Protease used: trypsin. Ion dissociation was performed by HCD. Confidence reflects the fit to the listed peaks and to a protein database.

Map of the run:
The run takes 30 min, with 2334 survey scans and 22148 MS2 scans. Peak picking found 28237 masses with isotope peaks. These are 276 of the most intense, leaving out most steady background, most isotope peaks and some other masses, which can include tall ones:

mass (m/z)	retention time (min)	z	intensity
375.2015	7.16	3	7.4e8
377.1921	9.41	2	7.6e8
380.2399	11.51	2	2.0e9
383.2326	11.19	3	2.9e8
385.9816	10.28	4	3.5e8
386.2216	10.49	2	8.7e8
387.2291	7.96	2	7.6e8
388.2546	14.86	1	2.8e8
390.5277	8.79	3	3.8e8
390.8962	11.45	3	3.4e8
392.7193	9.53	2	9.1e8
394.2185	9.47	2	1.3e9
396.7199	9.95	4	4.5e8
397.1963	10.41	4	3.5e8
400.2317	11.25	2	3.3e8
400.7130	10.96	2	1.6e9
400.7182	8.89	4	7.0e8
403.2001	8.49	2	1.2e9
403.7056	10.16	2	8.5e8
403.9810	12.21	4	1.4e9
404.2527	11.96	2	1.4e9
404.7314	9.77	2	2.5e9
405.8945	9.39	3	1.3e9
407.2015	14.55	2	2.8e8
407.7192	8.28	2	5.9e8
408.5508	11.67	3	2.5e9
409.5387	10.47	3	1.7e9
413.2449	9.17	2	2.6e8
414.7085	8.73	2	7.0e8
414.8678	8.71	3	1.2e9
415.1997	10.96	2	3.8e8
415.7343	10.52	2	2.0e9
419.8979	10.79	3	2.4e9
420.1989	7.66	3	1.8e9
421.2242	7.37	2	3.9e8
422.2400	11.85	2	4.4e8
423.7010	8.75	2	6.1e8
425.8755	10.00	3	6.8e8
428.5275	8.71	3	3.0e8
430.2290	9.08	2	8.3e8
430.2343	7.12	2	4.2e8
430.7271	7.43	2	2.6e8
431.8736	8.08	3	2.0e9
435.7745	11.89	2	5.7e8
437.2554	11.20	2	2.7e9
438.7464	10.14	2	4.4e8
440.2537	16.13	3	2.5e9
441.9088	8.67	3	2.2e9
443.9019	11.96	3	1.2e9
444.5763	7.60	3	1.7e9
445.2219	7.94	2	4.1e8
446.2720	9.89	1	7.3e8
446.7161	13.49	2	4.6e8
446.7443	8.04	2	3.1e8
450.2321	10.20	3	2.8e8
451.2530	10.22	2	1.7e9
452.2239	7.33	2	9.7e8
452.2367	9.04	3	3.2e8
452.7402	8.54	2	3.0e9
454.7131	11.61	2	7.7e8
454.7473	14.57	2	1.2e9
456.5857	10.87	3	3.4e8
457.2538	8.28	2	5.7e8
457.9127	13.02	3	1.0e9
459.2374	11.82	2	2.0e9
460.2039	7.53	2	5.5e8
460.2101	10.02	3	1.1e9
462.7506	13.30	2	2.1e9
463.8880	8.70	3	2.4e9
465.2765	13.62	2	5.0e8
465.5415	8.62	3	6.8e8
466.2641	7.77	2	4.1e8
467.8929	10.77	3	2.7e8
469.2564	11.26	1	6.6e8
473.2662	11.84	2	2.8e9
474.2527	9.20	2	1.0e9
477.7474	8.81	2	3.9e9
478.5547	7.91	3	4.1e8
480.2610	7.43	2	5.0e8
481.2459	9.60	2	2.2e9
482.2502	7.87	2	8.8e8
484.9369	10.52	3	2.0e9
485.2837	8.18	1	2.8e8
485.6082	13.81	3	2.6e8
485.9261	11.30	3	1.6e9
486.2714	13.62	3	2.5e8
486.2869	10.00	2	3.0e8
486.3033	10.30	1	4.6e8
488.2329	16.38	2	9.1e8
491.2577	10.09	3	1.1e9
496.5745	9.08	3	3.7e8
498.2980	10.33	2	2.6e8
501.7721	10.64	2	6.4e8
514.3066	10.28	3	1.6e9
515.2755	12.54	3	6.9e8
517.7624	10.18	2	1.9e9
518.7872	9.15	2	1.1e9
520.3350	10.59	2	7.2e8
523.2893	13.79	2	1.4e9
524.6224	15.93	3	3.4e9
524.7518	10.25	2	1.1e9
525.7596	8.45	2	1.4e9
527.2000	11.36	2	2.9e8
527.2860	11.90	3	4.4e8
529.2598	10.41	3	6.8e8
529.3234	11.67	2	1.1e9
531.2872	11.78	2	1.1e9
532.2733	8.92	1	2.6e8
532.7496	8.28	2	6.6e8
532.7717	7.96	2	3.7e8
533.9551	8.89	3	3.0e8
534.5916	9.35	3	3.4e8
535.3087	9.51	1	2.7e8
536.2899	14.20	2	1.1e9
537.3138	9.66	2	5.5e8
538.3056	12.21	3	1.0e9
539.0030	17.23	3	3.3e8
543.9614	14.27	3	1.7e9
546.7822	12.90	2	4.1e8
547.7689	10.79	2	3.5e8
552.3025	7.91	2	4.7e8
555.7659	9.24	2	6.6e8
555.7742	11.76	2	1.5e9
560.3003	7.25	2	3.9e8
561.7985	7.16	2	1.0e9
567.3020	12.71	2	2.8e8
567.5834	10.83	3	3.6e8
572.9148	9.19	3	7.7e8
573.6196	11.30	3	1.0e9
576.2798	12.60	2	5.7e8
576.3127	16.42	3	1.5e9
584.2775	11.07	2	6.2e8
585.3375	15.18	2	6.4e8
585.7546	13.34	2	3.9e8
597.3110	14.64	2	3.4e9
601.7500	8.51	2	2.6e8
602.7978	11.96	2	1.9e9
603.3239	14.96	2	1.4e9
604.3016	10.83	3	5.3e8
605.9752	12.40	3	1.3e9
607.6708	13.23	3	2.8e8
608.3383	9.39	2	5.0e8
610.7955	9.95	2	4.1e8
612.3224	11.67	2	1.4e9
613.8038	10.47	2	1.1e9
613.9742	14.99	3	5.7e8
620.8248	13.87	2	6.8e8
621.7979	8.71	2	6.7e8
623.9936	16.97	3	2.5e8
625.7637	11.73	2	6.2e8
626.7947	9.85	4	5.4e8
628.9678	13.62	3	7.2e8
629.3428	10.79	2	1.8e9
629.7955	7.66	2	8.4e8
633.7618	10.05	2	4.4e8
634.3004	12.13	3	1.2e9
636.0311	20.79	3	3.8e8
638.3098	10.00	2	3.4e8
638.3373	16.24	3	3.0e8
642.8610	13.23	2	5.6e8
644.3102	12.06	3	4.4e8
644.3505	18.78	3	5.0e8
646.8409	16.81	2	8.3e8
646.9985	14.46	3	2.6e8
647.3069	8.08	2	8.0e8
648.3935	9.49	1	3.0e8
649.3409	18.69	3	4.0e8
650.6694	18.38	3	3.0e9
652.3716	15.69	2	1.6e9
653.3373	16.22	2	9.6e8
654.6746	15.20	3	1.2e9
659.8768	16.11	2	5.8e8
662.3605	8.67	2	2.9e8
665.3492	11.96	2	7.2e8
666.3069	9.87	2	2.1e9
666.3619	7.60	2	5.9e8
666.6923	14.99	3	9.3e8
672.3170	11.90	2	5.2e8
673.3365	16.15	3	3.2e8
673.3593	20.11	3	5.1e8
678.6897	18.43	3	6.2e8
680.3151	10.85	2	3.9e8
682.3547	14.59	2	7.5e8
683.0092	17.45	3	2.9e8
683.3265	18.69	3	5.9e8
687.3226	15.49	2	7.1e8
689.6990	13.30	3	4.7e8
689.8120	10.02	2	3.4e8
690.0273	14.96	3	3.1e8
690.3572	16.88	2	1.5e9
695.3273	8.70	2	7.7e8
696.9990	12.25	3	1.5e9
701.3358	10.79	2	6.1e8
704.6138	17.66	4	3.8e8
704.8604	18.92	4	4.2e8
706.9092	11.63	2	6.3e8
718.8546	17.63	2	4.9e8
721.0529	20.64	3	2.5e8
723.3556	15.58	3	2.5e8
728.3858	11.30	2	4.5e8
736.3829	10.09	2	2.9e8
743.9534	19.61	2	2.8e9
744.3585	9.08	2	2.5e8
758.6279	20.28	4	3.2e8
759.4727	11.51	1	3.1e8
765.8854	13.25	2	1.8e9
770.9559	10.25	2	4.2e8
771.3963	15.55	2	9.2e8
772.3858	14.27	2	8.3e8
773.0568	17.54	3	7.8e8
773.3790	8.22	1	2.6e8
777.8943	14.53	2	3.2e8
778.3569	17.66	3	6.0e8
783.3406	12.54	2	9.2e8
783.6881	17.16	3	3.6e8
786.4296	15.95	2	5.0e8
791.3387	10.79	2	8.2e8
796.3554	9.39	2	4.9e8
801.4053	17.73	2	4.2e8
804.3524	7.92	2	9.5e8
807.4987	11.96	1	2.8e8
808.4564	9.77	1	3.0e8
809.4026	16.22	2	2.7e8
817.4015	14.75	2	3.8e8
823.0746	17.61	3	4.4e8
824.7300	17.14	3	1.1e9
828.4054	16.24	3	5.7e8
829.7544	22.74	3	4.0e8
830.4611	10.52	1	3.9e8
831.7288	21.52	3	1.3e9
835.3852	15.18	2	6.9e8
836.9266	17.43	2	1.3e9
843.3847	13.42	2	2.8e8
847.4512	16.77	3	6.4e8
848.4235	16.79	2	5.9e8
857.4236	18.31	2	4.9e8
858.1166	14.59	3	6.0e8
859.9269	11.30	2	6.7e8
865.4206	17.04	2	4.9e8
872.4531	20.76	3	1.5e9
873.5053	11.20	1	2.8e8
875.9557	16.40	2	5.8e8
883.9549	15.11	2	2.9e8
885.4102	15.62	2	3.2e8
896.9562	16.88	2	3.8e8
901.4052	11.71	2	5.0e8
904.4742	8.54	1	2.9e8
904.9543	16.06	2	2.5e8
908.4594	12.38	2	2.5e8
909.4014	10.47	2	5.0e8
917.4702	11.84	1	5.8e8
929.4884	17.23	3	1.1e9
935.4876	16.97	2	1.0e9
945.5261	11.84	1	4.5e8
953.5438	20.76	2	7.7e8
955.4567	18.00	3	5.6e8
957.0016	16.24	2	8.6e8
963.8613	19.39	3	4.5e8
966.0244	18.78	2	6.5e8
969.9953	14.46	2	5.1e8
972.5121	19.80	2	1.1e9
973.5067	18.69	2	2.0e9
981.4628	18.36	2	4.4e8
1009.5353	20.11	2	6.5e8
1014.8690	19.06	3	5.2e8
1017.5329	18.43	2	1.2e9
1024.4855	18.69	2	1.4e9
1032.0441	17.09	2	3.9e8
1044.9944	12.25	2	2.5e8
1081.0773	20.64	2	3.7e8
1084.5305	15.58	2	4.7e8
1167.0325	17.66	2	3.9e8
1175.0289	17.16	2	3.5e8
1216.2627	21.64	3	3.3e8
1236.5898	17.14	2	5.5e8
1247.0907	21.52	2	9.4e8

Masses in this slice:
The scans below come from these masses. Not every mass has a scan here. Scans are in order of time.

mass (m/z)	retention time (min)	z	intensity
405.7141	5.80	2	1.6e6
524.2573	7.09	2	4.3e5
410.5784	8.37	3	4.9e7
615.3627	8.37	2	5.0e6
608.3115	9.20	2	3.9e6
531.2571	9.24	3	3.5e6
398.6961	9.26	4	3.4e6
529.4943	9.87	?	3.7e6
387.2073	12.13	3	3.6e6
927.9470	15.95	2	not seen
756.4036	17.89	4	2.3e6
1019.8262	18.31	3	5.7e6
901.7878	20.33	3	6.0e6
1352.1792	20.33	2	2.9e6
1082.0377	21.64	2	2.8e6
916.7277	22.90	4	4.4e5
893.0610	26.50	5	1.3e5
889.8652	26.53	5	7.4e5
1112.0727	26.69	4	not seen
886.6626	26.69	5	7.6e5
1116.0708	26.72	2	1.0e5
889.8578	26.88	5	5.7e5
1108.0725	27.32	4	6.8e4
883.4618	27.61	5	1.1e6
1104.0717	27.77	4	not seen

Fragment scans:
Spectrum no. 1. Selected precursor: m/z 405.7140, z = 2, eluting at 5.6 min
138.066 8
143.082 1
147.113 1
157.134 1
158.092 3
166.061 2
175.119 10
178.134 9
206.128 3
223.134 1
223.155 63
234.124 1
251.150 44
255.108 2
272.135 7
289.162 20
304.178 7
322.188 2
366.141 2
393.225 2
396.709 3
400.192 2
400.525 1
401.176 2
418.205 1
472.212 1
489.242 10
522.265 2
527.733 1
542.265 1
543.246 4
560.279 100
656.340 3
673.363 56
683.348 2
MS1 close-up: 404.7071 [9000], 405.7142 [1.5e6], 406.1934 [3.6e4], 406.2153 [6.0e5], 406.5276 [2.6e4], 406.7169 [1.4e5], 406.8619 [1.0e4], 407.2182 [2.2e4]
Marked peaks: 143.082: internal AA; 158.092: y(1)-NH3+; 175.119: y(1)+; 223.155: a(2)+; 251.150: b(2)+; 272.135: y(2)-NH3+; 289.162: y(2)+; 304.178: b(3)-H2O+; 322.188: b(3)+; 393.225: b(4)+; 396.709: precursor-H2O++; 400.192: y(3)-H2O+; 401.176: y(3)-NH3+; 418.205: y(3)+; 472.212: y(4)-NH3+; 489.242: y(4)+; 522.265: b(5)+; 542.265: y(5)-H2O+; 560.279: y(5)+; 656.340: y(6)-NH3+; 673.363: y(6)+
Best match: HLAAENR
Confidence: 0.99

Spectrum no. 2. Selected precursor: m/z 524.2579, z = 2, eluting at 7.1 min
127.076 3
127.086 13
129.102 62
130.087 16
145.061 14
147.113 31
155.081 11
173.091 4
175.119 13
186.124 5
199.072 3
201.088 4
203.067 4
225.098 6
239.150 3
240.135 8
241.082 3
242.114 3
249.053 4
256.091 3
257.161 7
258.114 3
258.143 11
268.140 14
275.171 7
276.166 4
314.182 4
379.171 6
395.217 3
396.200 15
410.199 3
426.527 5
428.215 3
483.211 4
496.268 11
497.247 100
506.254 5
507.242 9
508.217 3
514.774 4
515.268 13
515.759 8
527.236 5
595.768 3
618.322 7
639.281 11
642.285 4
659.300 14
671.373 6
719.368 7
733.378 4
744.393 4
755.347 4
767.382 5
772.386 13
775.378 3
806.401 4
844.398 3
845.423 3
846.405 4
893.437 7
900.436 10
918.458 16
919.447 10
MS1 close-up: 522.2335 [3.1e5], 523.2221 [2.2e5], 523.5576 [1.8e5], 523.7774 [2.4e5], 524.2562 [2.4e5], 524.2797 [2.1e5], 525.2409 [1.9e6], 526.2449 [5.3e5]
Marked peaks: 127.086: a(2)+; 129.102: y(1)-H2O+; 130.087: y(1)-NH3+; 147.113: y(1)+; 155.081: b(2)+; 242.114: b(3)+; 618.322: y(7)+; 719.368: y(8)+; 806.401: y(9)+; 893.437: y(10)+
Best match: GPSSTGASGQAK
Confidence: 0.65
Not ruled out: GPSSTGASGAQK (prob. 0.15)
The order of two neighbouring residues is in doubt.

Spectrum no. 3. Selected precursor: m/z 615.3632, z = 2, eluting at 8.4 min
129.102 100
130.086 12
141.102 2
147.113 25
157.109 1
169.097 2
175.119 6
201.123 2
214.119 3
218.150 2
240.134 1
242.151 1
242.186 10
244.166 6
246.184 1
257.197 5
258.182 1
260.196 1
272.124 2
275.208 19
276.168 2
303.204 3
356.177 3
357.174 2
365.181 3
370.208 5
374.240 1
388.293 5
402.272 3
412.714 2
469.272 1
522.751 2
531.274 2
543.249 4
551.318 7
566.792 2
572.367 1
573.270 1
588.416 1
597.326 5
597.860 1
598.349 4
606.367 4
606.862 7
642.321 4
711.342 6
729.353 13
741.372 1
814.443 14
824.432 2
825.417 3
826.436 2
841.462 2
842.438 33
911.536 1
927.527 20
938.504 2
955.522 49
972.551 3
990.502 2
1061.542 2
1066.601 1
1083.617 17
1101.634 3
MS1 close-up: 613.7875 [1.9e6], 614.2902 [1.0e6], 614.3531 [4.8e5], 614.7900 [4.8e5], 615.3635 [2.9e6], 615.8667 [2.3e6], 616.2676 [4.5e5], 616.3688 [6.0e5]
Marked peaks: 129.102: y(1)-H2O+; 130.086: y(1)-NH3+; 147.113: y(1)+; 201.123: internal SI; 242.186: internal LK; 257.197: y(2)-H2O+; 258.182: y(2)-NH3+; 275.208: y(2)+; 356.177: b(6)-H2O++; 357.174: internal QEV; 365.181: b(6)++; 388.293: y(3)+; 412.714: b(7)-H2O++; 543.249: b(4)+; 642.321: b(5)+; 711.342: b(6)-H2O+; 729.353: b(6)+; 814.443: a(7)+; 824.432: b(7)-H2O+; 825.417: b(7)-NH3+; 842.438: b(7)+; 927.527: a(8)+; 938.504: b(8)-NH3+; 955.522: b(8)+; 1083.617: b(9)+
Best match: REQEVSILKK
Confidence: 0.99

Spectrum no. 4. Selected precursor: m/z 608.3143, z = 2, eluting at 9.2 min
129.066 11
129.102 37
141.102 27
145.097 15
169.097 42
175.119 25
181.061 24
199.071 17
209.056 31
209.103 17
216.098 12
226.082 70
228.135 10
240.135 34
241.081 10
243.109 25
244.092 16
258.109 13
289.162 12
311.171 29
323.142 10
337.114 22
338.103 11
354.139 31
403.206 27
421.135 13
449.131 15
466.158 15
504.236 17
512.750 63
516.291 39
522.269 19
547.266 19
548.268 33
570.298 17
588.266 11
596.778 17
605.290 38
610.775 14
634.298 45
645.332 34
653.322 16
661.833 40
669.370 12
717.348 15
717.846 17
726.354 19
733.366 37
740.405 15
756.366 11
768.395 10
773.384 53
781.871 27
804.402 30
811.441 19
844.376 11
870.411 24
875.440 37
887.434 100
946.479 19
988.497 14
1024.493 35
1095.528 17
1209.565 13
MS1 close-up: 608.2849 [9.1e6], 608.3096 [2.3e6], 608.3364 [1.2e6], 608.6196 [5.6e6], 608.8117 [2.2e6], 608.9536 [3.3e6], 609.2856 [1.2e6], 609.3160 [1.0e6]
Marked peaks: 145.097: a(2)+; 175.119: y(1)+; 522.269: y(10)++; 547.266: y(4)+; 570.298: y(5)-CH4SO+; 634.298: y(5)+; 669.370: y(6)-CH4SO+; 733.366: y(6)+; 740.405: y(7)-CH4SO+; 804.402: y(7)+; 811.441: y(8)-CH4SO+; 875.440: y(8)+; 946.479: y(9)+
Best match: TAPAAAVSPM[+15.9949]QR
Confidence: 0.99

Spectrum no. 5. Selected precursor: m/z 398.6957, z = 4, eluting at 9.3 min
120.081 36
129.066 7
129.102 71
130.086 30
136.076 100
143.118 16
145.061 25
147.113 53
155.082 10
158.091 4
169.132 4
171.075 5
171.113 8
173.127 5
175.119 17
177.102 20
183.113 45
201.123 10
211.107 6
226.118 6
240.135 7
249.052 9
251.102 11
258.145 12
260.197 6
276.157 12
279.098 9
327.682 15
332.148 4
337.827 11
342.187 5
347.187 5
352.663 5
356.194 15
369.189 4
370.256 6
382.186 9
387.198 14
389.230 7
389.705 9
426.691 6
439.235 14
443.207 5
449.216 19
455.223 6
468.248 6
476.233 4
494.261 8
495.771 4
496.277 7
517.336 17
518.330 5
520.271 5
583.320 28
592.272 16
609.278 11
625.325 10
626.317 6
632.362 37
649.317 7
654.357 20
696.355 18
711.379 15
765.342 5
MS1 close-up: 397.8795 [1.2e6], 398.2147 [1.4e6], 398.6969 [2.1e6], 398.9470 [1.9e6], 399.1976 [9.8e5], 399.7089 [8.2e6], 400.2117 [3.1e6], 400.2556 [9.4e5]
Marked peaks: 120.081: imm(F); 129.102: y(1)-H2O+; 130.086: y(1)-NH3+; 147.113: y(1)+; 201.123: a(2)+; 211.107: b(2)-H2O+; 258.145: y(2)-H2O+; 276.157: y(2)+; 347.187: y(3)+; 369.189: y(6)++; 455.223: y(11)+++; 494.261: y(4)+; 592.272: y(5)-NH3+; 609.278: y(5)+
Best match: EVEERPDKDFAEK
Confidence: 0.99

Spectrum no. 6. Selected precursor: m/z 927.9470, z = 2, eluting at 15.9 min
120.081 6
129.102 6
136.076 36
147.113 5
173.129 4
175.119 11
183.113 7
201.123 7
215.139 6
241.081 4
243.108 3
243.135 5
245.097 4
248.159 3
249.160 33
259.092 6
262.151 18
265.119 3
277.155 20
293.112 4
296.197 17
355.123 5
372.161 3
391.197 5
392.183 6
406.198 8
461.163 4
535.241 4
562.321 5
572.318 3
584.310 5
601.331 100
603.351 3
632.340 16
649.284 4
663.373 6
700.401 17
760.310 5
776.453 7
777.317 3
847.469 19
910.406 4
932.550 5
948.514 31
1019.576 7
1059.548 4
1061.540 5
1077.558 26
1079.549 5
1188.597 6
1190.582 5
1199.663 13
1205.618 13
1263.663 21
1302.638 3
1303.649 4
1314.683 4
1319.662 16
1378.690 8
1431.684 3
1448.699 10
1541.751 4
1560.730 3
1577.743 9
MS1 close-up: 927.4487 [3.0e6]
Marked peaks: 120.081: imm(F); 136.076: imm(Y); 175.119: y(1)+; 215.139: internal LE-CO; 241.081: internal EE-H2O; 243.108: internal NQ; 243.135: internal LE; 249.160: a(2)+; 259.092: internal EE; 262.151: y(2)+; 277.155: b(2)+; 391.197: y(3)+; 406.198: b(3)+; 535.241: b(4)+; 584.310: y(5)-NH3+; 601.331: y(5)+; 649.284: b(5)+; 700.401: y(6)+; 760.310: b(6)-NH3+; 847.469: y(7)+; 948.514: y(8)+; 1059.548: y(9)-H2O+; 1077.558: y(9)+; 1188.597: y(10)-NH3+; 1205.618: y(10)+; 1302.638: y(11)-NH3+; 1303.649: y(11)-NH3+ isotope; 1319.662: y(11)+; 1431.684: y(12)-NH3+; 1448.699: y(12)+; 1560.730: y(13)-NH3+; 1577.743: y(13)+
Best match: YLEENQETFVPLESR as its M+1 isotope
Confidence: 0.99

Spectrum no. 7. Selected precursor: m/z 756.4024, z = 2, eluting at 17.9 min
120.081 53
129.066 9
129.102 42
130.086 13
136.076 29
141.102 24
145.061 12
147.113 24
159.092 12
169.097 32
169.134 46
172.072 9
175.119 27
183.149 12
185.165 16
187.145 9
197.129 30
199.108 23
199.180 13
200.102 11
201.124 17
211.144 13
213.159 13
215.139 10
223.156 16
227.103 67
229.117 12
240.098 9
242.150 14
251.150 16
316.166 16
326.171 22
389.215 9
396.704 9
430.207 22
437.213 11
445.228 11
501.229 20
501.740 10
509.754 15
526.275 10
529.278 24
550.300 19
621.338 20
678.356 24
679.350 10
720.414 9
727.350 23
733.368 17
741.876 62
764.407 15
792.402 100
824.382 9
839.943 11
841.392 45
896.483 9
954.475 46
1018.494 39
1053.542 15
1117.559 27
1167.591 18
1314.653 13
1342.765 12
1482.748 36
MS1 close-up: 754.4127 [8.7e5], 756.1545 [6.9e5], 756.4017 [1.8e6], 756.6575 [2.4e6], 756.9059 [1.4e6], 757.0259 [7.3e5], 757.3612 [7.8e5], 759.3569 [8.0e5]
Marked peaks: none
Best match: no peptide assigned

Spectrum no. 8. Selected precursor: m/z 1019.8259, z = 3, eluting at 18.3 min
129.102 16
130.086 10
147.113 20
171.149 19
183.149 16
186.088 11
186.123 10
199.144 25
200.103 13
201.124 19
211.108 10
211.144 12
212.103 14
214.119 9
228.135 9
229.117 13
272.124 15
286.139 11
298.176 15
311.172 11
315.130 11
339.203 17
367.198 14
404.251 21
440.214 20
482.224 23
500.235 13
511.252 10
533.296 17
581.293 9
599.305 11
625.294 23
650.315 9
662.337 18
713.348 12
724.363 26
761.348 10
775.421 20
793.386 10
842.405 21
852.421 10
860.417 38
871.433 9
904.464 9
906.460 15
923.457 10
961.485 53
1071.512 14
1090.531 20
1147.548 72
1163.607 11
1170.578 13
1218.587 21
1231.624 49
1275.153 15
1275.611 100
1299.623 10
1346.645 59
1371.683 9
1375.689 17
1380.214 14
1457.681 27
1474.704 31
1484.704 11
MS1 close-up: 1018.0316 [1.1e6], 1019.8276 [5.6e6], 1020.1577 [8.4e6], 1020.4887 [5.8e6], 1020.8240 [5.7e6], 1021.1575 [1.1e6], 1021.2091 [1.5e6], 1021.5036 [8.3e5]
Marked peaks: 129.102: y(1)-H2O+; 130.086: y(1)-NH3+; 147.113: y(1)+; 186.088: internal AN; 186.123: internal VN-CO; 200.103: internal QA; 201.124: a(2)+; 211.108: b(2)-H2O+; 212.103: internal PN; 214.119: internal VN; 228.135: internal VQ; 229.117: b(2)+; 272.124: internal GVD; 286.139: b(3)+; 311.172: internal PNV; 315.130: internal EAN; 367.198: b(4)-H2O+; 404.251: y(4)+; 440.214: internal PNVE; 482.224: b(5)-H2O+; 500.235: b(5)+; 511.252: internal PNVEA; 533.296: y(5)+; 581.293: b(6)-H2O+; 599.305: b(6)+; 625.294: internal PNVEAN; 662.337: y(6)+; 713.348: b(7)+; 775.421: y(7)+; 842.405: b(8)-H2O+; 860.417: b(8)+; 904.464: y(8)+; 961.485: y(9)+; 1071.512: b(10)+; 1090.531: y(10)+; 1147.548: y(11)+; 1170.578: b(11)+; 1218.587: y(12)+; 1275.611: y(13)+; 1299.623: b(12)+; 1346.645: y(14)+; 1457.681: y(15)-NH3+; 1474.704: y(15)+; 1484.704: b(14)+
Best match: EVGVDVNFPNVEANVQAGAGEGELEESAVK
Confidence: 0.99

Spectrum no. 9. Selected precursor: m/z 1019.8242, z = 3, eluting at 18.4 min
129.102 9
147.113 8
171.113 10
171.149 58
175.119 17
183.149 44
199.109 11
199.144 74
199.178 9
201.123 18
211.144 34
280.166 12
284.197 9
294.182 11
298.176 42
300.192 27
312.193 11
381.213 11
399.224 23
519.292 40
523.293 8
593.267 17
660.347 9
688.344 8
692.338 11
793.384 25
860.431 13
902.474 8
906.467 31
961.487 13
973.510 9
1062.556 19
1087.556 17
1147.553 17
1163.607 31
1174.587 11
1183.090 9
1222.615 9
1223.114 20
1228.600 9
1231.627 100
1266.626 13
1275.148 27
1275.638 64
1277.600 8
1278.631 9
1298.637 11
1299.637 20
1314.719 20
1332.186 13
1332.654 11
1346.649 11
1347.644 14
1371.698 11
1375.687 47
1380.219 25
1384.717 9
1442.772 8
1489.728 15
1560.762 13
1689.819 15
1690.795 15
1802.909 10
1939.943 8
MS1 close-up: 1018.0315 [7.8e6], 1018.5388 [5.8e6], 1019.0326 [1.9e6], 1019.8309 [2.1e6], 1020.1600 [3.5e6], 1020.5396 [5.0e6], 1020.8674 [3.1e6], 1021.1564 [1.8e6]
The same precursor as scan 8 and at about the same time. The peaks in common include that scan's b(8)+, b(12)+, y(1)+, y(9)+, y(11)+ and y(14)+.
Marked peaks: 129.102: y(1)-H2O+; 147.113: y(1)+; 201.123: a(2)+; 300.192: y(3)-NH3+; 860.431: b(8)+; 961.487: y(9)+; 1147.553: y(11)+; 1299.637: b(12)+; 1346.649: y(14)+; 1347.644: y(14)+ isotope
Best match: EVGVDVNFPNVEANVQAGAGEGELEESAVK
Confidence: 0.60

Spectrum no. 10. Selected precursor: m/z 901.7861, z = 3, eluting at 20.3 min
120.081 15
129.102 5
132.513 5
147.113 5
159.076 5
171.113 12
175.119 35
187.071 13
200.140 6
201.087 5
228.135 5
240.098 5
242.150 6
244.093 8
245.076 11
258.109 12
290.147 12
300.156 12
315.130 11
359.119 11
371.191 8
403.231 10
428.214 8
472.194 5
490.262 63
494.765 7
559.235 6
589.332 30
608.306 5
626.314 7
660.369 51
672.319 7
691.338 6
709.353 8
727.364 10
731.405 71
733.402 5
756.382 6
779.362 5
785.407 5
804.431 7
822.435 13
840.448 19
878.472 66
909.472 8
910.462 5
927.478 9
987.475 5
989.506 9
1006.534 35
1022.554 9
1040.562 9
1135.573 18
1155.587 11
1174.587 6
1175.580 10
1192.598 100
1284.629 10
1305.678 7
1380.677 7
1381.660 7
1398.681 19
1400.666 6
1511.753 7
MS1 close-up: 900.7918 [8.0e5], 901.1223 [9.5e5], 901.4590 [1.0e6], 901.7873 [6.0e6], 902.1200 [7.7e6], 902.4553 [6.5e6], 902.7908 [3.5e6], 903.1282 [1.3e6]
Marked peaks: 120.081: imm(F); 159.076: internal GE-CO; 171.113: b(2)+; 175.119: y(1)+; 187.071: internal GE; 200.140: internal NI-CO; 201.087: internal EA; 228.135: internal NI; 240.098: internal EQ-H2O; 242.150: internal AAV; 244.093: internal EN; 245.076: internal DE; 258.109: internal EQ; 290.147: y(2)+; 300.156: b(3)+; 315.130: internal GEQ; 359.119: internal DEN; 371.191: b(4)+; 403.231: y(3)+; 428.214: b(5)+; 490.262: y(4)+; 494.765: y(9)-H2O++; 589.332: y(5)+; 608.306: b(7)-H2O+; 626.314: b(7)+; 660.369: y(6)+; 709.353: b(8)-H2O+; 727.364: b(8)+; 731.405: y(7)+; 822.435: b(9)-H2O+; 840.448: b(9)+; 878.472: y(8)+; 909.472: b(10)-H2O+; 927.478: b(10)+; 989.506: y(9)-NH3+; 1006.534: y(9)+; 1022.554: b(11)-H2O+; 1040.562: b(11)+; 1135.573: y(10)+; 1155.587: b(12)+; 1174.587: y(11)-H2O+; 1175.580: y(11)-NH3+; 1192.598: y(11)+; 1284.629: b(13)+; 1305.678: y(12)+; 1380.677: b(14)-H2O+; 1381.660: b(14)-NH3+; 1398.681: b(14)+; 1511.753: b(15)+
Best match: LGEAGPTTLSIDENIGEQFAAVSIDR
Confidence: 0.99

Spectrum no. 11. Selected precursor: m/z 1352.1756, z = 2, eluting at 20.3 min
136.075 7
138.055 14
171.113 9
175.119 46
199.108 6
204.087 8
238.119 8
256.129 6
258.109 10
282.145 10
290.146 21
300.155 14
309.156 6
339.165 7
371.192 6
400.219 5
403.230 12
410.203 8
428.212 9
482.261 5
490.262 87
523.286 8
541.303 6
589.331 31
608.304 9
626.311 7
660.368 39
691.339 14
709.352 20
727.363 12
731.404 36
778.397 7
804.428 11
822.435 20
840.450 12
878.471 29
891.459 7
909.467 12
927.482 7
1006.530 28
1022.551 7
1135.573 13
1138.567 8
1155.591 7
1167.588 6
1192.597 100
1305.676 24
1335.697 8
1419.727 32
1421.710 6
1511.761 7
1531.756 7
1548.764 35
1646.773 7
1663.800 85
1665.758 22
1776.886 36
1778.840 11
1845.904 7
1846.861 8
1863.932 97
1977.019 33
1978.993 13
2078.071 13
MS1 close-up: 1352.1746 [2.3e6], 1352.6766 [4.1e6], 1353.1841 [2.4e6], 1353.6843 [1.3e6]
Same neutral mass as scan 10, at another charge and at about the same time. The peaks in common include that scan's y(5)+, y(6)+, y(7)+, y(8)+, y(9)+, y(10)+, y(11)+ and y(12)+.
Marked peaks: 171.113: b(2)+; 175.119: y(1)+; 199.108: internal PT; 238.119: internal GPT-H2O; 256.129: internal GPT; 258.109: internal EQ; 282.145: b(3)-H2O+; 290.146: y(2)+; 300.155: b(3)+; 371.192: b(4)+; 400.219: a(5)+; 403.230: y(3)+; 410.203: b(5)-H2O+; 428.212: b(5)+; 490.262: y(4)+; 589.331: y(5)+; 608.304: b(7)-H2O+; 626.311: b(7)+; 660.368: y(6)+; 709.352: b(8)-H2O+; 727.363: b(8)+; 731.404: y(7)+; 822.435: b(9)-H2O+; 840.450: b(9)+; 878.471: y(8)+; 909.467: b(10)-H2O+; 927.482: b(10)+; 1006.530: y(9)+; 1022.551: b(11)-H2O+; 1135.573: y(10)+; 1138.567: y(21)++; 1155.591: b(12)+; 1192.597: y(11)+; 1305.676: y(12)+; 1419.727: y(13)+; 1511.761: b(15)+; 1548.764: y(14)+; 1646.773: y(15)-NH3+; 1663.800: y(15)+; 1776.886: y(16)+; 1845.904: y(17)-H2O+
Best match: LGEAGPTTLSIDENIGEQFAAVSIDR
Confidence: 0.99

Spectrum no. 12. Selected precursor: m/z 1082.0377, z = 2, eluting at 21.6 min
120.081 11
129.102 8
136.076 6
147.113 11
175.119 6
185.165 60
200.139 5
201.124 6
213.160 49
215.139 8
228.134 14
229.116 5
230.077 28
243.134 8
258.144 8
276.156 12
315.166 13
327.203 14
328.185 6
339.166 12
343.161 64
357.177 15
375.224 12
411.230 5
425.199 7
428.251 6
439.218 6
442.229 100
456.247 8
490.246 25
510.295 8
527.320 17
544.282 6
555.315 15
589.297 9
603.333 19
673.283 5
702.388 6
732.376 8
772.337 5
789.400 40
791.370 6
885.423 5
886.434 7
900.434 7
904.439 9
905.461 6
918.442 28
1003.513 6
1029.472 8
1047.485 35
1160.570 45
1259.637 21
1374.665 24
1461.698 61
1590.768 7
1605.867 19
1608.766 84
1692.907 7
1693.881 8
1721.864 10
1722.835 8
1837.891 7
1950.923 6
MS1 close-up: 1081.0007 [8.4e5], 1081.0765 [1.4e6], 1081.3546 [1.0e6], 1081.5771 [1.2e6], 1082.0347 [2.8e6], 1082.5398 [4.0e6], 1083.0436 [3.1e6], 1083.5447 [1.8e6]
Marked peaks: 120.081: imm(F); 129.102: y(1)-H2O+; 147.113: y(1)+; 185.165: a(2)+; 200.139: internal IN-CO; 213.160: b(2)+; 215.139: internal LE-CO; 228.134: internal IN; 230.077: internal ND; 243.134: internal LE; 258.144: y(2)-H2O+; 276.156: y(2)+; 327.203: b(3)+; 328.185: internal DVL; 343.161: internal IND; 375.224: y(3)+; 425.199: b(4)-NH3+; 442.229: b(4)+; 456.247: internal INDI; 527.320: a(5)+; 555.315: b(5)+; 603.333: y(5)+; 702.388: b(6)+; 732.376: y(6)+; 886.434: b(8)-H2O+; 900.434: y(8)-H2O+; 904.439: b(8)+; 918.442: y(8)+; 1003.513: b(9)+; 1029.472: y(9)-H2O+; 1047.485: y(9)+; 1160.570: y(10)+; 1259.637: y(11)+; 1461.698: y(13)+; 1590.768: y(14)-H2O+; 1608.766: y(14)+; 1721.864: y(15)+; 1950.923: y(17)+
Best match: VINDIFSDVLEEGELDVEK
Confidence: 0.99

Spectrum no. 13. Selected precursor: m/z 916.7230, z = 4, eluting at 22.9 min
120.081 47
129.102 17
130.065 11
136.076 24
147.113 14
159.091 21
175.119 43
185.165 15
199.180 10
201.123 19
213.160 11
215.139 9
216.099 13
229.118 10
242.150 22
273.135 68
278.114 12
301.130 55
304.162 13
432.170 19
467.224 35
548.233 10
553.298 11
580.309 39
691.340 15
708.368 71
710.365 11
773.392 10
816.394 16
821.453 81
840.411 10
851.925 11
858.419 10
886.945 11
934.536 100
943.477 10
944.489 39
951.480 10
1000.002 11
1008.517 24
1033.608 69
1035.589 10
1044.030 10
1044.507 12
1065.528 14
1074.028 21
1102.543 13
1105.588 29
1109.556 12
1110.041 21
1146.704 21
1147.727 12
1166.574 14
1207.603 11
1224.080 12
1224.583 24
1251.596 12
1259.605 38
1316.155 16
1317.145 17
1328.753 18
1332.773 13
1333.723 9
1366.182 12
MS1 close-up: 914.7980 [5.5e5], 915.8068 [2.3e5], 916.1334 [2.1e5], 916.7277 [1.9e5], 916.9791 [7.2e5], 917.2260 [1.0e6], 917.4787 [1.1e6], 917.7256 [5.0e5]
Marked peaks: 136.076: imm(Y); 159.091: imm(W); 175.119: y(1)+; 185.165: internal LV-CO; 201.123: internal SL; 213.160: internal LV; 229.118: internal DL; 242.150: internal LQ; 273.135: a(2)+; 301.130: b(2)+; 304.162: y(2)+; 432.170: b(3)+; 467.224: y(3)+; 580.309: y(4)+; 691.340: y(5)-NH3+; 708.368: y(5)+; 816.394: b(21)+++; 821.453: y(6)+; 934.536: y(7)+; 1033.608: y(8)+; 1102.543: b(19)++; 1146.704: y(9)+; 1166.574: b(20)++; 1224.080: b(21)++; 1224.583: b(21)++ isotope; 1259.605: b(22)++; 1316.155: b(23)++; 1332.773: y(11)+
Best match: NWMNSLGVNPHVNHLYVDLQDALVILQLYER
Confidence: 0.90

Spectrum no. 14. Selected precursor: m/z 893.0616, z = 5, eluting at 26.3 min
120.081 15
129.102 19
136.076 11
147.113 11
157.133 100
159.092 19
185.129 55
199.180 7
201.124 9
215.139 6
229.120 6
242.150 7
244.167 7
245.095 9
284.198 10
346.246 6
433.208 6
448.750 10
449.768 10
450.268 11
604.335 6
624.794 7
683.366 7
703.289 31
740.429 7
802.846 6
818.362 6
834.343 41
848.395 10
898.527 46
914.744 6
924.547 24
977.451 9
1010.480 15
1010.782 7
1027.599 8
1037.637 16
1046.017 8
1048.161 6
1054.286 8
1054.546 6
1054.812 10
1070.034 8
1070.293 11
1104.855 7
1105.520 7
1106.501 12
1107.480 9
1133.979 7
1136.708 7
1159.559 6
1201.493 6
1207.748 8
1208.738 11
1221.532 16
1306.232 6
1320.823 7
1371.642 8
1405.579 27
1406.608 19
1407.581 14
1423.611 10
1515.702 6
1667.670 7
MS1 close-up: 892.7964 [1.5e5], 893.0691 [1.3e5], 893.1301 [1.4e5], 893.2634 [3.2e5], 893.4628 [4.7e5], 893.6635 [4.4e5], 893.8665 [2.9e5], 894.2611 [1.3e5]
Marked peaks: 129.102: y(1)-H2O+; 136.076: imm(Y); 147.113: y(1)+; 157.133: a(2)+; 159.092: imm(W); 185.129: b(2)+; 201.124: internal SI; 215.139: internal TL; 245.095: internal M[+15.9949]P; 284.198: b(3)+; 346.246: y(3)+; 604.335: y(5)+; 683.366: b(7)+; 834.343: y(13)++; 848.395: y(7)+; 924.547: b(9)+; 977.451: y(8)+; 1037.637: b(10)+; 1106.501: y(9)+; 1201.493: y(19)++; 1207.748: b(12)+; 1221.532: y(10)+; 1320.823: b(13)+; 1407.581: y(11)+; 1667.670: y(13)+
Best match: AIVDGNLKLILGLIWTLILHYSISM[+15.9949]PM[+31.9898]WDEEEDEEAKK
Confidence: 0.25
Not ruled out: AIVDGNLKLILGLIWTLILHYSISM[+15.9949]PMW[+31.9898]DEEEDEEAKK (prob. 0.05)
The fragments leave the site open.

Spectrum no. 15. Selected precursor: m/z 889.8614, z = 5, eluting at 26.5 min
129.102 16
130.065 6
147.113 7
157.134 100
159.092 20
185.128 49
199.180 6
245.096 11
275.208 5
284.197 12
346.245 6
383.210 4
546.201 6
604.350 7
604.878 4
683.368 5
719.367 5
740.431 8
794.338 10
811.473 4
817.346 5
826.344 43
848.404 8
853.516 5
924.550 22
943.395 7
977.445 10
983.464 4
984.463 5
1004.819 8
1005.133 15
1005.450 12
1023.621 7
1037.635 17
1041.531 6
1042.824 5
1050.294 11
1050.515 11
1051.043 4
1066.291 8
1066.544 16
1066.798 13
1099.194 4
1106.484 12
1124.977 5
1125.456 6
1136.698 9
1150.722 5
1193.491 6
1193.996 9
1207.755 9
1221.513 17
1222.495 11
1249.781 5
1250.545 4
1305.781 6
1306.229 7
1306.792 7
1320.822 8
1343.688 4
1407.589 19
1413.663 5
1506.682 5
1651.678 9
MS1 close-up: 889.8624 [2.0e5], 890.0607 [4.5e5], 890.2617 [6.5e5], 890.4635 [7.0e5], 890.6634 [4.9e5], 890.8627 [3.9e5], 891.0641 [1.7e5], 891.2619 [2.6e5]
Marked peaks: 129.102: y(1)-H2O+; 147.113: y(1)+; 157.134: a(2)+; 159.092: imm(W); 185.128: b(2)+; 245.096: internal M[+15.9949]P; 275.208: y(2)+; 284.197: b(3)+; 346.245: y(3)+; 546.201: internal PM[+15.9949]WD; 683.368: b(7)+; 719.367: y(6)+; 811.473: b(8)+; 817.346: y(13)-H2O++; 826.344: y(13)++; 848.404: y(7)+; 924.550: b(9)+; 977.445: y(8)+; 1037.635: b(10)+; 1099.194: b(20)++; 1106.484: y(9)+; 1124.977: y(18)++; 1150.722: b(11)+; 1193.491: y(19)++; 1193.996: y(19)++ isotope; 1207.755: b(12)+; 1221.513: y(10)+; 1320.822: b(13)+; 1407.589: y(11)+; 1413.663: y(23)++; 1506.682: y(24)++; 1651.678: y(13)+
Best match: AIVDGNLKLILGLIWTLILHYSISM[+15.9949]PM[+15.9949]WDEEEDEEAKK
Confidence: 0.99

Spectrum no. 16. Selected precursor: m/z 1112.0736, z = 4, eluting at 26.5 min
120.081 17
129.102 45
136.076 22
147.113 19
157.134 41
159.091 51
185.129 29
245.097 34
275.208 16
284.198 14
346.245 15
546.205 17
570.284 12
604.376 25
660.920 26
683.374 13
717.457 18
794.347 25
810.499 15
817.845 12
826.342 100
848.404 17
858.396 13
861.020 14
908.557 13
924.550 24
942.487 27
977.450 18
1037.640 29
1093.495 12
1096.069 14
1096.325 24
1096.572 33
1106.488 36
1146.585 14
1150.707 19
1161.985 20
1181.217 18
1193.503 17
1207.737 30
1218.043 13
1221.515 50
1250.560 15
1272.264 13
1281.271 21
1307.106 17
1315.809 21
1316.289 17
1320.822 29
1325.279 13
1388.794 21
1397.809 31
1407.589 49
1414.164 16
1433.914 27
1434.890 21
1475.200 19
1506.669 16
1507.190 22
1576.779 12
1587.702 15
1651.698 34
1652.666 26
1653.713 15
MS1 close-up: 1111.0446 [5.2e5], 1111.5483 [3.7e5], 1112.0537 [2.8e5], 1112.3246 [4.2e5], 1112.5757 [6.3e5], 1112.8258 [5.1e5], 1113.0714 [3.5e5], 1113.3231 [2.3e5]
The same neutral mass as scan 15, in a different charge state and at about the same time. Shared peaks include scan 15's y(8)+, y(9)+, y(10)+, y(11)+, y(13)+, y(13)++, y(19)++ and y(24)++.
Marked peaks: 129.102: y(1)-H2O+; 136.076: imm(Y); 147.113: y(1)+; 157.134: a(2)+; 159.091: imm(W); 185.129: b(2)+; 245.097: internal M[+15.9949]P; 275.208: y(2)+; 284.198: b(3)+; 346.245: y(3)+; 546.205: internal PM[+15.9949]WD; 570.284: b(6)+; 604.376: b(12)++; 660.920: b(13)++; 683.374: b(7)+; 717.457: b(14)++; 794.347: y(13)-CH4SO++; 810.499: b(15)++; 817.845: y(13)-NH3++; 826.342: y(13)++; 848.404: y(7)+; 861.020: b(16)++; 908.557: b(17)-H2O++; 924.550: b(9)+; 977.450: y(8)+; 1037.640: b(10)+; 1096.069: precursor-CH4SO++++; 1096.325: precursor-CH4SO++++ isotope; 1096.572: precursor-CH4SO++++ 2nd isotope; 1106.488: y(9)+; 1150.707: b(11)+; 1193.503: y(19)++; 1207.737: b(12)+; 1221.515: y(10)+; 1272.264: b(23)-NH3++; 1320.822: b(13)+; 1388.794: b(25)-H2O++; 1397.809: b(25)++; 1407.589: y(11)+; 1433.914: b(14)+; 1506.669: y(24)++; 1651.698: y(13)+
Best match: AIVDGNLKLILGLIWTLILHYSISM[+15.9949]PM[+15.9949]WDEEEDEEAKK
Confidence: 0.98

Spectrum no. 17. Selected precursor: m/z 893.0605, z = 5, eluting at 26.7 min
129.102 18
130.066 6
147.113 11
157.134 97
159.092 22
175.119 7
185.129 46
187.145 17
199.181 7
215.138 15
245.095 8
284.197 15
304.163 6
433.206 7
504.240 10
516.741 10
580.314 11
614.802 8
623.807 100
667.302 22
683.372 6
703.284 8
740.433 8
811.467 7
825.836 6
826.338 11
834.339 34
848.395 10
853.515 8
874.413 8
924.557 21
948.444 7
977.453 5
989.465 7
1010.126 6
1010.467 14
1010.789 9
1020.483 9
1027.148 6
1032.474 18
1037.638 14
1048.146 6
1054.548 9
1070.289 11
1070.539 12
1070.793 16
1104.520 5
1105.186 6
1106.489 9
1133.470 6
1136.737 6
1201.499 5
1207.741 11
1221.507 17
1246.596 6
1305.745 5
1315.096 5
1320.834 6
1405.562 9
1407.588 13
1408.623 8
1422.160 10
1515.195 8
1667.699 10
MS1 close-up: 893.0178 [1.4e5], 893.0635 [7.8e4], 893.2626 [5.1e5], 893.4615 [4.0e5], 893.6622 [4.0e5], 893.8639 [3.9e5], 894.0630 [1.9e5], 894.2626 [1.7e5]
Marked peaks: 129.102: y(1)-H2O+; 147.113: y(1)+; 157.134: a(2)+; 159.092: imm(W); 185.129: b(2)+; 187.145: internal TL-CO; 215.138: internal TL; 245.095: internal M[+15.9949]P; 284.197: b(3)+; 683.372: b(7)+; 811.467: b(8)+; 825.836: y(13)-NH3++; 834.339: y(13)++; 848.395: y(7)+; 924.557: b(9)+; 977.453: y(8)+; 1010.126: y(24)+++; 1010.467: y(24)+++ isotope; 1037.638: b(10)+; 1104.520: y(27)+++; 1106.489: y(9)+; 1201.499: y(19)++; 1207.741: b(12)+; 1221.507: y(10)+; 1320.834: b(13)+; 1407.588: y(11)+
Best match: AIVDGNLKLILGLIWTLILHYSISM[+15.9949]PM[+31.9898]WDEEEDEEAKK
Confidence: 0.25

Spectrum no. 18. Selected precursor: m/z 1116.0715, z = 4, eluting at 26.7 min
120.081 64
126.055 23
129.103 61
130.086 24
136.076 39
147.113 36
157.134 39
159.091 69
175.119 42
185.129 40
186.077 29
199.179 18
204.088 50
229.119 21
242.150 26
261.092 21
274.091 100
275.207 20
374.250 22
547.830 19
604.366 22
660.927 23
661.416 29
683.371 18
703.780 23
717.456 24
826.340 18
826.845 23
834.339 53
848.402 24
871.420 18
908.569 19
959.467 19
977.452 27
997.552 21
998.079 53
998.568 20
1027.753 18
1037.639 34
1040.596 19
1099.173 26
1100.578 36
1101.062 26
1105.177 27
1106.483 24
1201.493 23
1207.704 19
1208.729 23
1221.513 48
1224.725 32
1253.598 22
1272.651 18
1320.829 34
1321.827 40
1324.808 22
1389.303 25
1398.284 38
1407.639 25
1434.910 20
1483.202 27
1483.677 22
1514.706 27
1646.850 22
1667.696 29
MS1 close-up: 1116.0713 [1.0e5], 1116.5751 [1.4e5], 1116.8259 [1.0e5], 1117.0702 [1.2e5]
Marked peaks: 129.103: y(1)-H2O+; 130.086: y(1)-NH3+; 136.076: imm(Y); 147.113: y(1)+; 157.134: a(2)+; 159.091: imm(W); 185.129: b(2)+; 275.207: y(2)+; 604.366: b(12)++; 660.927: b(13)++; 683.371: b(7)+; 717.456: b(14)++; 834.339: y(13)++; 848.402: y(7)+; 908.569: b(17)-H2O++; 977.452: y(8)+; 1037.639: b(10)+; 1099.173: b(20)++; 1106.483: y(9)+; 1201.493: y(19)++; 1221.513: y(10)+; 1320.829: b(13)+; 1321.827: b(13)+ isotope; 1389.303: b(25)-NH3++; 1514.706: y(24)++; 1667.696: y(13)+
Best match: AIVDGNLKLILGLIWTLILHYSISM[+15.9949]PMW[+31.9898]DEEEDEEAKK
Confidence: 0.20
Not ruled out: AIVDGNLKLILGLIWTLILHYSISM[+15.9949]PM[+31.9898]WDEEEDEEAKK (prob. 0.15)
The fragments leave the site open.

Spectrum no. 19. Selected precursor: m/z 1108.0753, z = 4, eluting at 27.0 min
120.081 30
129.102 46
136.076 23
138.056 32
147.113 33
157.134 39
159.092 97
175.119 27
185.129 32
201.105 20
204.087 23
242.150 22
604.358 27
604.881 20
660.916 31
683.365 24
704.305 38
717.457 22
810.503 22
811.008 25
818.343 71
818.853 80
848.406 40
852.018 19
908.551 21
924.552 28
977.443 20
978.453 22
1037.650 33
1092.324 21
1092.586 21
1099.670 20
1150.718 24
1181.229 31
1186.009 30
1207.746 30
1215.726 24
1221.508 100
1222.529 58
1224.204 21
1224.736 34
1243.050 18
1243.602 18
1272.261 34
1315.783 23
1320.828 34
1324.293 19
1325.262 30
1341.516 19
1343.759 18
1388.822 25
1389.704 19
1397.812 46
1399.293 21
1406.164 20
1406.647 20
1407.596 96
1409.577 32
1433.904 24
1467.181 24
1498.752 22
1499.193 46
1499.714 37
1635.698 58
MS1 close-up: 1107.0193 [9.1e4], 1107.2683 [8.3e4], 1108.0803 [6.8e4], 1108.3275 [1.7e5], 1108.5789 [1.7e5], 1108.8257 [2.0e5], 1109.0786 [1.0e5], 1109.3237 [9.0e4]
Against scan 16, this peptide measures about 15.99 Da lighter. Shared peaks include that scan's b(14)++, b(15)++, b(25)++, y(1)+, y(7)+, y(8)+, y(10)+ and y(11)+. Moved by the same mass, divided by the ion's charge: scan 16's y(13)+ to 1635.698, y(13)++ to 818.343.
Marked peaks: 129.102: y(1)-H2O+; 136.076: imm(Y); 147.113: y(1)+; 157.134: a(2)+; 159.092: imm(W); 185.129: b(2)+; 660.916: b(13)++; 683.365: b(7)+; 704.305: y(11)++; 717.457: b(14)++; 810.503: b(15)++; 811.008: b(15)++ isotope; 818.343: y(13)++; 848.406: y(7)+; 852.018: b(16)-H2O++; 908.551: b(17)-H2O++; 924.552: b(9)+; 977.443: y(8)+; 978.453: y(8)+ isotope; 1037.650: b(10)+; 1150.718: b(11)+; 1207.746: b(12)+; 1215.726: b(22)-NH3++; 1221.508: y(10)+; 1224.204: b(22)++; 1272.261: b(23)-NH3++; 1315.783: b(24)-NH3++; 1320.828: b(13)+; 1324.293: b(24)++; 1388.822: b(25)-H2O++; 1397.812: b(25)++; 1407.596: y(11)+; 1433.904: b(14)+; 1635.698: y(13)+
Best match: AIVDGNLKLILGLIWTLILHYSISM[+15.9949]PMWDEEEDEEAKK
Confidence: 0.90

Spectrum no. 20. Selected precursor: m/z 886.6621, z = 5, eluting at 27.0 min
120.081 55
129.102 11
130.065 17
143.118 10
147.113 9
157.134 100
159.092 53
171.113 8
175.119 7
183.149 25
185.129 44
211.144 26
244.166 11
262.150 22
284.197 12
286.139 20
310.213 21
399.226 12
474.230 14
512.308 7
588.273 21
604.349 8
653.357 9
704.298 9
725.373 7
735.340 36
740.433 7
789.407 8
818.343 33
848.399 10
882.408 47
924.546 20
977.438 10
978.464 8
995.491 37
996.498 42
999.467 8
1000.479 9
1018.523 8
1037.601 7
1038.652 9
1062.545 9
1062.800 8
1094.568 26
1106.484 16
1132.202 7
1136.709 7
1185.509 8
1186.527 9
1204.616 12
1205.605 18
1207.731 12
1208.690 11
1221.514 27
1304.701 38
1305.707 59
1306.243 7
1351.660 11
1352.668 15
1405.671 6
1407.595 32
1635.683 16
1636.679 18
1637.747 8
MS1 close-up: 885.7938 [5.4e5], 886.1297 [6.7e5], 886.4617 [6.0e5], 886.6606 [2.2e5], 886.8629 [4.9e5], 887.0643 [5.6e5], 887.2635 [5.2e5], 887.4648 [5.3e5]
The same neutral mass as scan 19, in a different charge state and at about the same time. The peaks in common include scan 19's y(1)+, y(7)+, y(8)+, y(10)+, y(11)+, y(11)++, y(13)+ and y(13)++.
Marked peaks: 129.102: y(1)-H2O+; 147.113: y(1)+; 157.134: a(2)+; 159.092: imm(W); 185.129: b(2)+; 284.197: b(3)+; 399.226: b(4)+; 704.298: y(11)++; 818.343: y(13)++; 848.399: y(7)+; 924.546: b(9)+; 977.438: y(8)+; 999.467: y(24)+++; 1106.484: y(9)+; 1185.509: y(19)++; 1207.731: b(12)+; 1221.514: y(10)+; 1405.671: y(23)++; 1407.595: y(11)+; 1635.683: y(13)+; 1636.679: y(13)+ isotope
Best match: AIVDGNLKLILGLIWTLILHYSISM[+15.9949]PMWDEEEDEEAKK
Confidence: 0.90
Probably mixed in: AVDLLNYTQWFPIVIFFNPDSR [z=3] - 171.113: b(2)+; 175.119: y(1)+; 262.150: y(2)+; 286.139: b(3)+; 474.230: y(4)+; 512.308: b(5)+; 588.273: y(5)+; 735.340: y(6)+; 882.408: y(7)+; 995.491: y(8)+; 1018.523: b(9)+; 1094.568: y(9)+; 1304.701: y(11)+; 1351.660: b(11)+

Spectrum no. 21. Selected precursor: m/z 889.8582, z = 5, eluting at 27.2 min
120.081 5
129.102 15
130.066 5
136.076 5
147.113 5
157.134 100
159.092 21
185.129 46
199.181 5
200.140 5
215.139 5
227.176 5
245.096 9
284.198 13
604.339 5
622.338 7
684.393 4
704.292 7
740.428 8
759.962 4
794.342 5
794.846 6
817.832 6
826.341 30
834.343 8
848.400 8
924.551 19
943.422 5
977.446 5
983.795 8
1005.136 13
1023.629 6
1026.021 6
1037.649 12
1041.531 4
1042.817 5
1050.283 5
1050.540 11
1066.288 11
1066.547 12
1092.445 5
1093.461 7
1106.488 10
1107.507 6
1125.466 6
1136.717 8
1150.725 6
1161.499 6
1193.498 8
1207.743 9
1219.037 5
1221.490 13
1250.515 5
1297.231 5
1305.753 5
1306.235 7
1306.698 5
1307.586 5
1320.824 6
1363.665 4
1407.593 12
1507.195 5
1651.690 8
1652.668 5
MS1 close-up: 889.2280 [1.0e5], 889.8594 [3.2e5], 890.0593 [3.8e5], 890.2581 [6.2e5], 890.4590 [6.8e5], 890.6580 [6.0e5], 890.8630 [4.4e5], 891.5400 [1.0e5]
The same neutral mass as scan 16, in a different charge state. Recurring here: that scan's y(1)+, y(7)+, y(8)+, y(9)+, y(11)+, y(13)+, y(13)++ and y(19)++.
Marked peaks: 129.102: y(1)-H2O+; 136.076: imm(Y); 147.113: y(1)+; 157.134: a(2)+; 159.092: imm(W); 185.129: b(2)+; 199.181: internal LI-CO; 200.140: internal AK; 215.139: internal TL; 227.176: internal LI; 245.096: internal M[+15.9949]P; 284.198: b(3)+; 604.339: y(5)+; 704.292: y(11)++; 794.342: y(13)-CH4SO++; 794.846: y(13)-CH4SO++ isotope; 817.832: y(13)-NH3++; 826.341: y(13)++; 848.400: y(7)+; 924.551: b(9)+; 977.446: y(8)+; 1037.649: b(10)+; 1106.488: y(9)+; 1150.725: b(11)+; 1161.499: y(19)-CH4SO++; 1193.498: y(19)++; 1207.743: b(12)+; 1320.824: b(13)+; 1407.593: y(11)+; 1651.690: y(13)+
Best match: AIVDGNLKLILGLIWTLILHYSISM[+15.9949]PM[+15.9949]WDEEEDEEAKK
Confidence: 0.90

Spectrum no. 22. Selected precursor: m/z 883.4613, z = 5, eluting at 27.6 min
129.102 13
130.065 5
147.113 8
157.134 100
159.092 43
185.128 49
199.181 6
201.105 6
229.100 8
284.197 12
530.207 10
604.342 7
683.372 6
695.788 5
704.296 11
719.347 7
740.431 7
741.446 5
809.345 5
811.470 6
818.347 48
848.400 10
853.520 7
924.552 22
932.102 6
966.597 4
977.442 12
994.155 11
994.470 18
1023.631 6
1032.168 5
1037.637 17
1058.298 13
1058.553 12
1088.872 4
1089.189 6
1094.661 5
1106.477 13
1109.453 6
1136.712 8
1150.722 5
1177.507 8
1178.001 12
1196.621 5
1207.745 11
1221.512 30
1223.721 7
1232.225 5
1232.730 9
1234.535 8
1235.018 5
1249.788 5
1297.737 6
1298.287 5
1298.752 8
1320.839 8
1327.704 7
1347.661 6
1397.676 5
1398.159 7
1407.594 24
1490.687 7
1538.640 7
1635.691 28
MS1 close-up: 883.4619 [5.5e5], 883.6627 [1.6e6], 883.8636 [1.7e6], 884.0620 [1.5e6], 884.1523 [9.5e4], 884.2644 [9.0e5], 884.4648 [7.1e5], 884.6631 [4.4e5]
Against scan 19, this peptide measures about 16.00 Da lighter. Shared peaks include that scan's y(1)+, y(7)+, y(8)+, y(10)+, y(11)+, y(11)++, y(13)+ and y(13)++.
Marked peaks: 129.102: y(1)-H2O+; 147.113: y(1)+; 157.134: a(2)+; 159.092: imm(W); 185.128: b(2)+; 201.105: internal MP-CO; 229.100: internal MP; 284.197: b(3)+; 530.207: internal PMWD; 683.372: b(7)+; 695.788: y(11)-NH3++; 704.296: y(11)++; 809.345: y(13)-H2O++; 811.470: b(8)+; 818.347: y(13)++; 848.400: y(7)+; 924.552: b(9)+; 932.102: y(23)+++; 977.442: y(8)+; 1037.637: b(10)+; 1106.477: y(9)+; 1150.722: b(11)+; 1177.507: y(19)++; 1178.001: y(19)++ isotope; 1207.745: b(12)+; 1221.512: y(10)+; 1320.839: b(13)+; 1407.594: y(11)+; 1490.687: y(24)++; 1538.640: y(12)+; 1635.691: y(13)+
Best match: AIVDGNLKLILGLIWTLILHYSISMPMWDEEEDEEAKK
Confidence: 0.99

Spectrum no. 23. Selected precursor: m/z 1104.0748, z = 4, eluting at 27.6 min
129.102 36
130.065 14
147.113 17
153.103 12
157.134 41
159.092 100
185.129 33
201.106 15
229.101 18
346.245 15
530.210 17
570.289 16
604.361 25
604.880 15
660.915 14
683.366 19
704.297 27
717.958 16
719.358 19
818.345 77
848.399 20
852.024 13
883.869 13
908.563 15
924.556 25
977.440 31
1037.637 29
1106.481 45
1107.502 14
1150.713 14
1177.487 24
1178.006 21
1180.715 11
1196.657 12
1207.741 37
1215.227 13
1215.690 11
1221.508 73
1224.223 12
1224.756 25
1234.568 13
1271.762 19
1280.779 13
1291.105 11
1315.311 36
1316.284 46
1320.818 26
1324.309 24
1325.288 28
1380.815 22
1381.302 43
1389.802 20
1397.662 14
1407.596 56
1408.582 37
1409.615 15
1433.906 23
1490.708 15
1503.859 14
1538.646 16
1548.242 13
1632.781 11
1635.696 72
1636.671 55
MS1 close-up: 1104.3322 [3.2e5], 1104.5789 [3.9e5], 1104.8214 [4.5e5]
The same neutral mass as scan 22, at another charge and at about the same time. Recurring here: that scan's y(10)+, y(11)+, y(11)++, y(12)+, y(13)+, y(13)++, y(19)++ and y(24)++.
Marked peaks: 129.102: y(1)-H2O+; 147.113: y(1)+; 157.134: a(2)+; 159.092: imm(W); 185.129: b(2)+; 201.106: internal MP-CO; 229.101: internal MP; 346.245: y(3)+; 530.210: internal PMWD; 570.289: b(6)+; 660.915: b(13)++; 683.366: b(7)+; 704.297: y(11)++; 719.358: y(6)+; 818.345: y(13)++; 848.399: y(7)+; 852.024: b(16)-H2O++; 883.869: y(14)++; 908.563: b(17)-H2O++; 924.556: b(9)+; 977.440: y(8)+; 1037.637: b(10)+; 1106.481: y(9)+; 1150.713: b(11)+; 1177.487: y(19)++; 1180.715: b(21)++; 1207.741: b(12)+; 1215.227: b(22)-H2O++; 1215.690: b(22)-NH3++; 1221.508: y(10)+; 1224.223: b(22)++; 1271.762: b(23)-H2O++; 1280.779: b(23)++; 1320.818: b(13)+; 1324.309: b(24)++; 1380.815: b(25)-H2O++; 1381.302: b(25)-NH3++; 1389.802: b(25)++; 1397.662: y(23)++; 1407.596: y(11)+; 1433.906: b(14)+; 1490.708: y(24)++; 1503.859: b(27)++; 1538.646: y(12)+; 1635.696: y(13)+
Best match: AIVDGNLKLILGLIWTLILHYSISMPMWDEEEDEEAKK
Confidence: 0.99

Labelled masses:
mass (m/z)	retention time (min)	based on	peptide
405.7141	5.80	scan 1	HLAAENR
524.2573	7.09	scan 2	GPSSTGASGQAK (uncertain)
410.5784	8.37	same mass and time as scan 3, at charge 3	REQEVSILKK
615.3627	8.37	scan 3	REQEVSILKK
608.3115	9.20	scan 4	TAPAAAVSPM[+15.9949]QR
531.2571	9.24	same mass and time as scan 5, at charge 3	EVEERPDKDFAEK
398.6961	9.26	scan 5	EVEERPDKDFAEK
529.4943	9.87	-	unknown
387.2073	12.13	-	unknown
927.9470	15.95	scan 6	YLEENQETFVPLESR as its M+1 isotope
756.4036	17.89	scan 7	unknown
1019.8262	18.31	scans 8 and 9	EVGVDVNFPNVEANVQAGAGEGELEESAVK
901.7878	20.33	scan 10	LGEAGPTTLSIDENIGEQFAAVSIDR
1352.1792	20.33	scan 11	LGEAGPTTLSIDENIGEQFAAVSIDR
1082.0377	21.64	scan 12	VINDIFSDVLEEGELDVEK
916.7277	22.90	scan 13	NWMNSLGVNPHVNHLYVDLQDALVILQLYER
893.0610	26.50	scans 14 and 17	AIVDGNLKLILGLIWTLILHYSISM[+15.9949]PM[+31.9898]WDEEEDEEAKK (only a guess)
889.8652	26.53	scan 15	AIVDGNLKLILGLIWTLILHYSISM[+15.9949]PM[+15.9949]WDEEEDEEAKK
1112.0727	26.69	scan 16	AIVDGNLKLILGLIWTLILHYSISM[+15.9949]PM[+15.9949]WDEEEDEEAKK
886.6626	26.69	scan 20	AIVDGNLKLILGLIWTLILHYSISM[+15.9949]PMWDEEEDEEAKK
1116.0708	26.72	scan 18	AIVDGNLKLILGLIWTLILHYSISM[+15.9949]PMW[+31.9898]DEEEDEEAKK (only a guess)
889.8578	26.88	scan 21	AIVDGNLKLILGLIWTLILHYSISM[+15.9949]PM[+15.9949]WDEEEDEEAKK
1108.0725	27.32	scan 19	AIVDGNLKLILGLIWTLILHYSISM[+15.9949]PMWDEEEDEEAKK
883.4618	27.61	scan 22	AIVDGNLKLILGLIWTLILHYSISMPMWDEEEDEEAKK
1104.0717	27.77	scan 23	AIVDGNLKLILGLIWTLILHYSISMPMWDEEEDEEAKK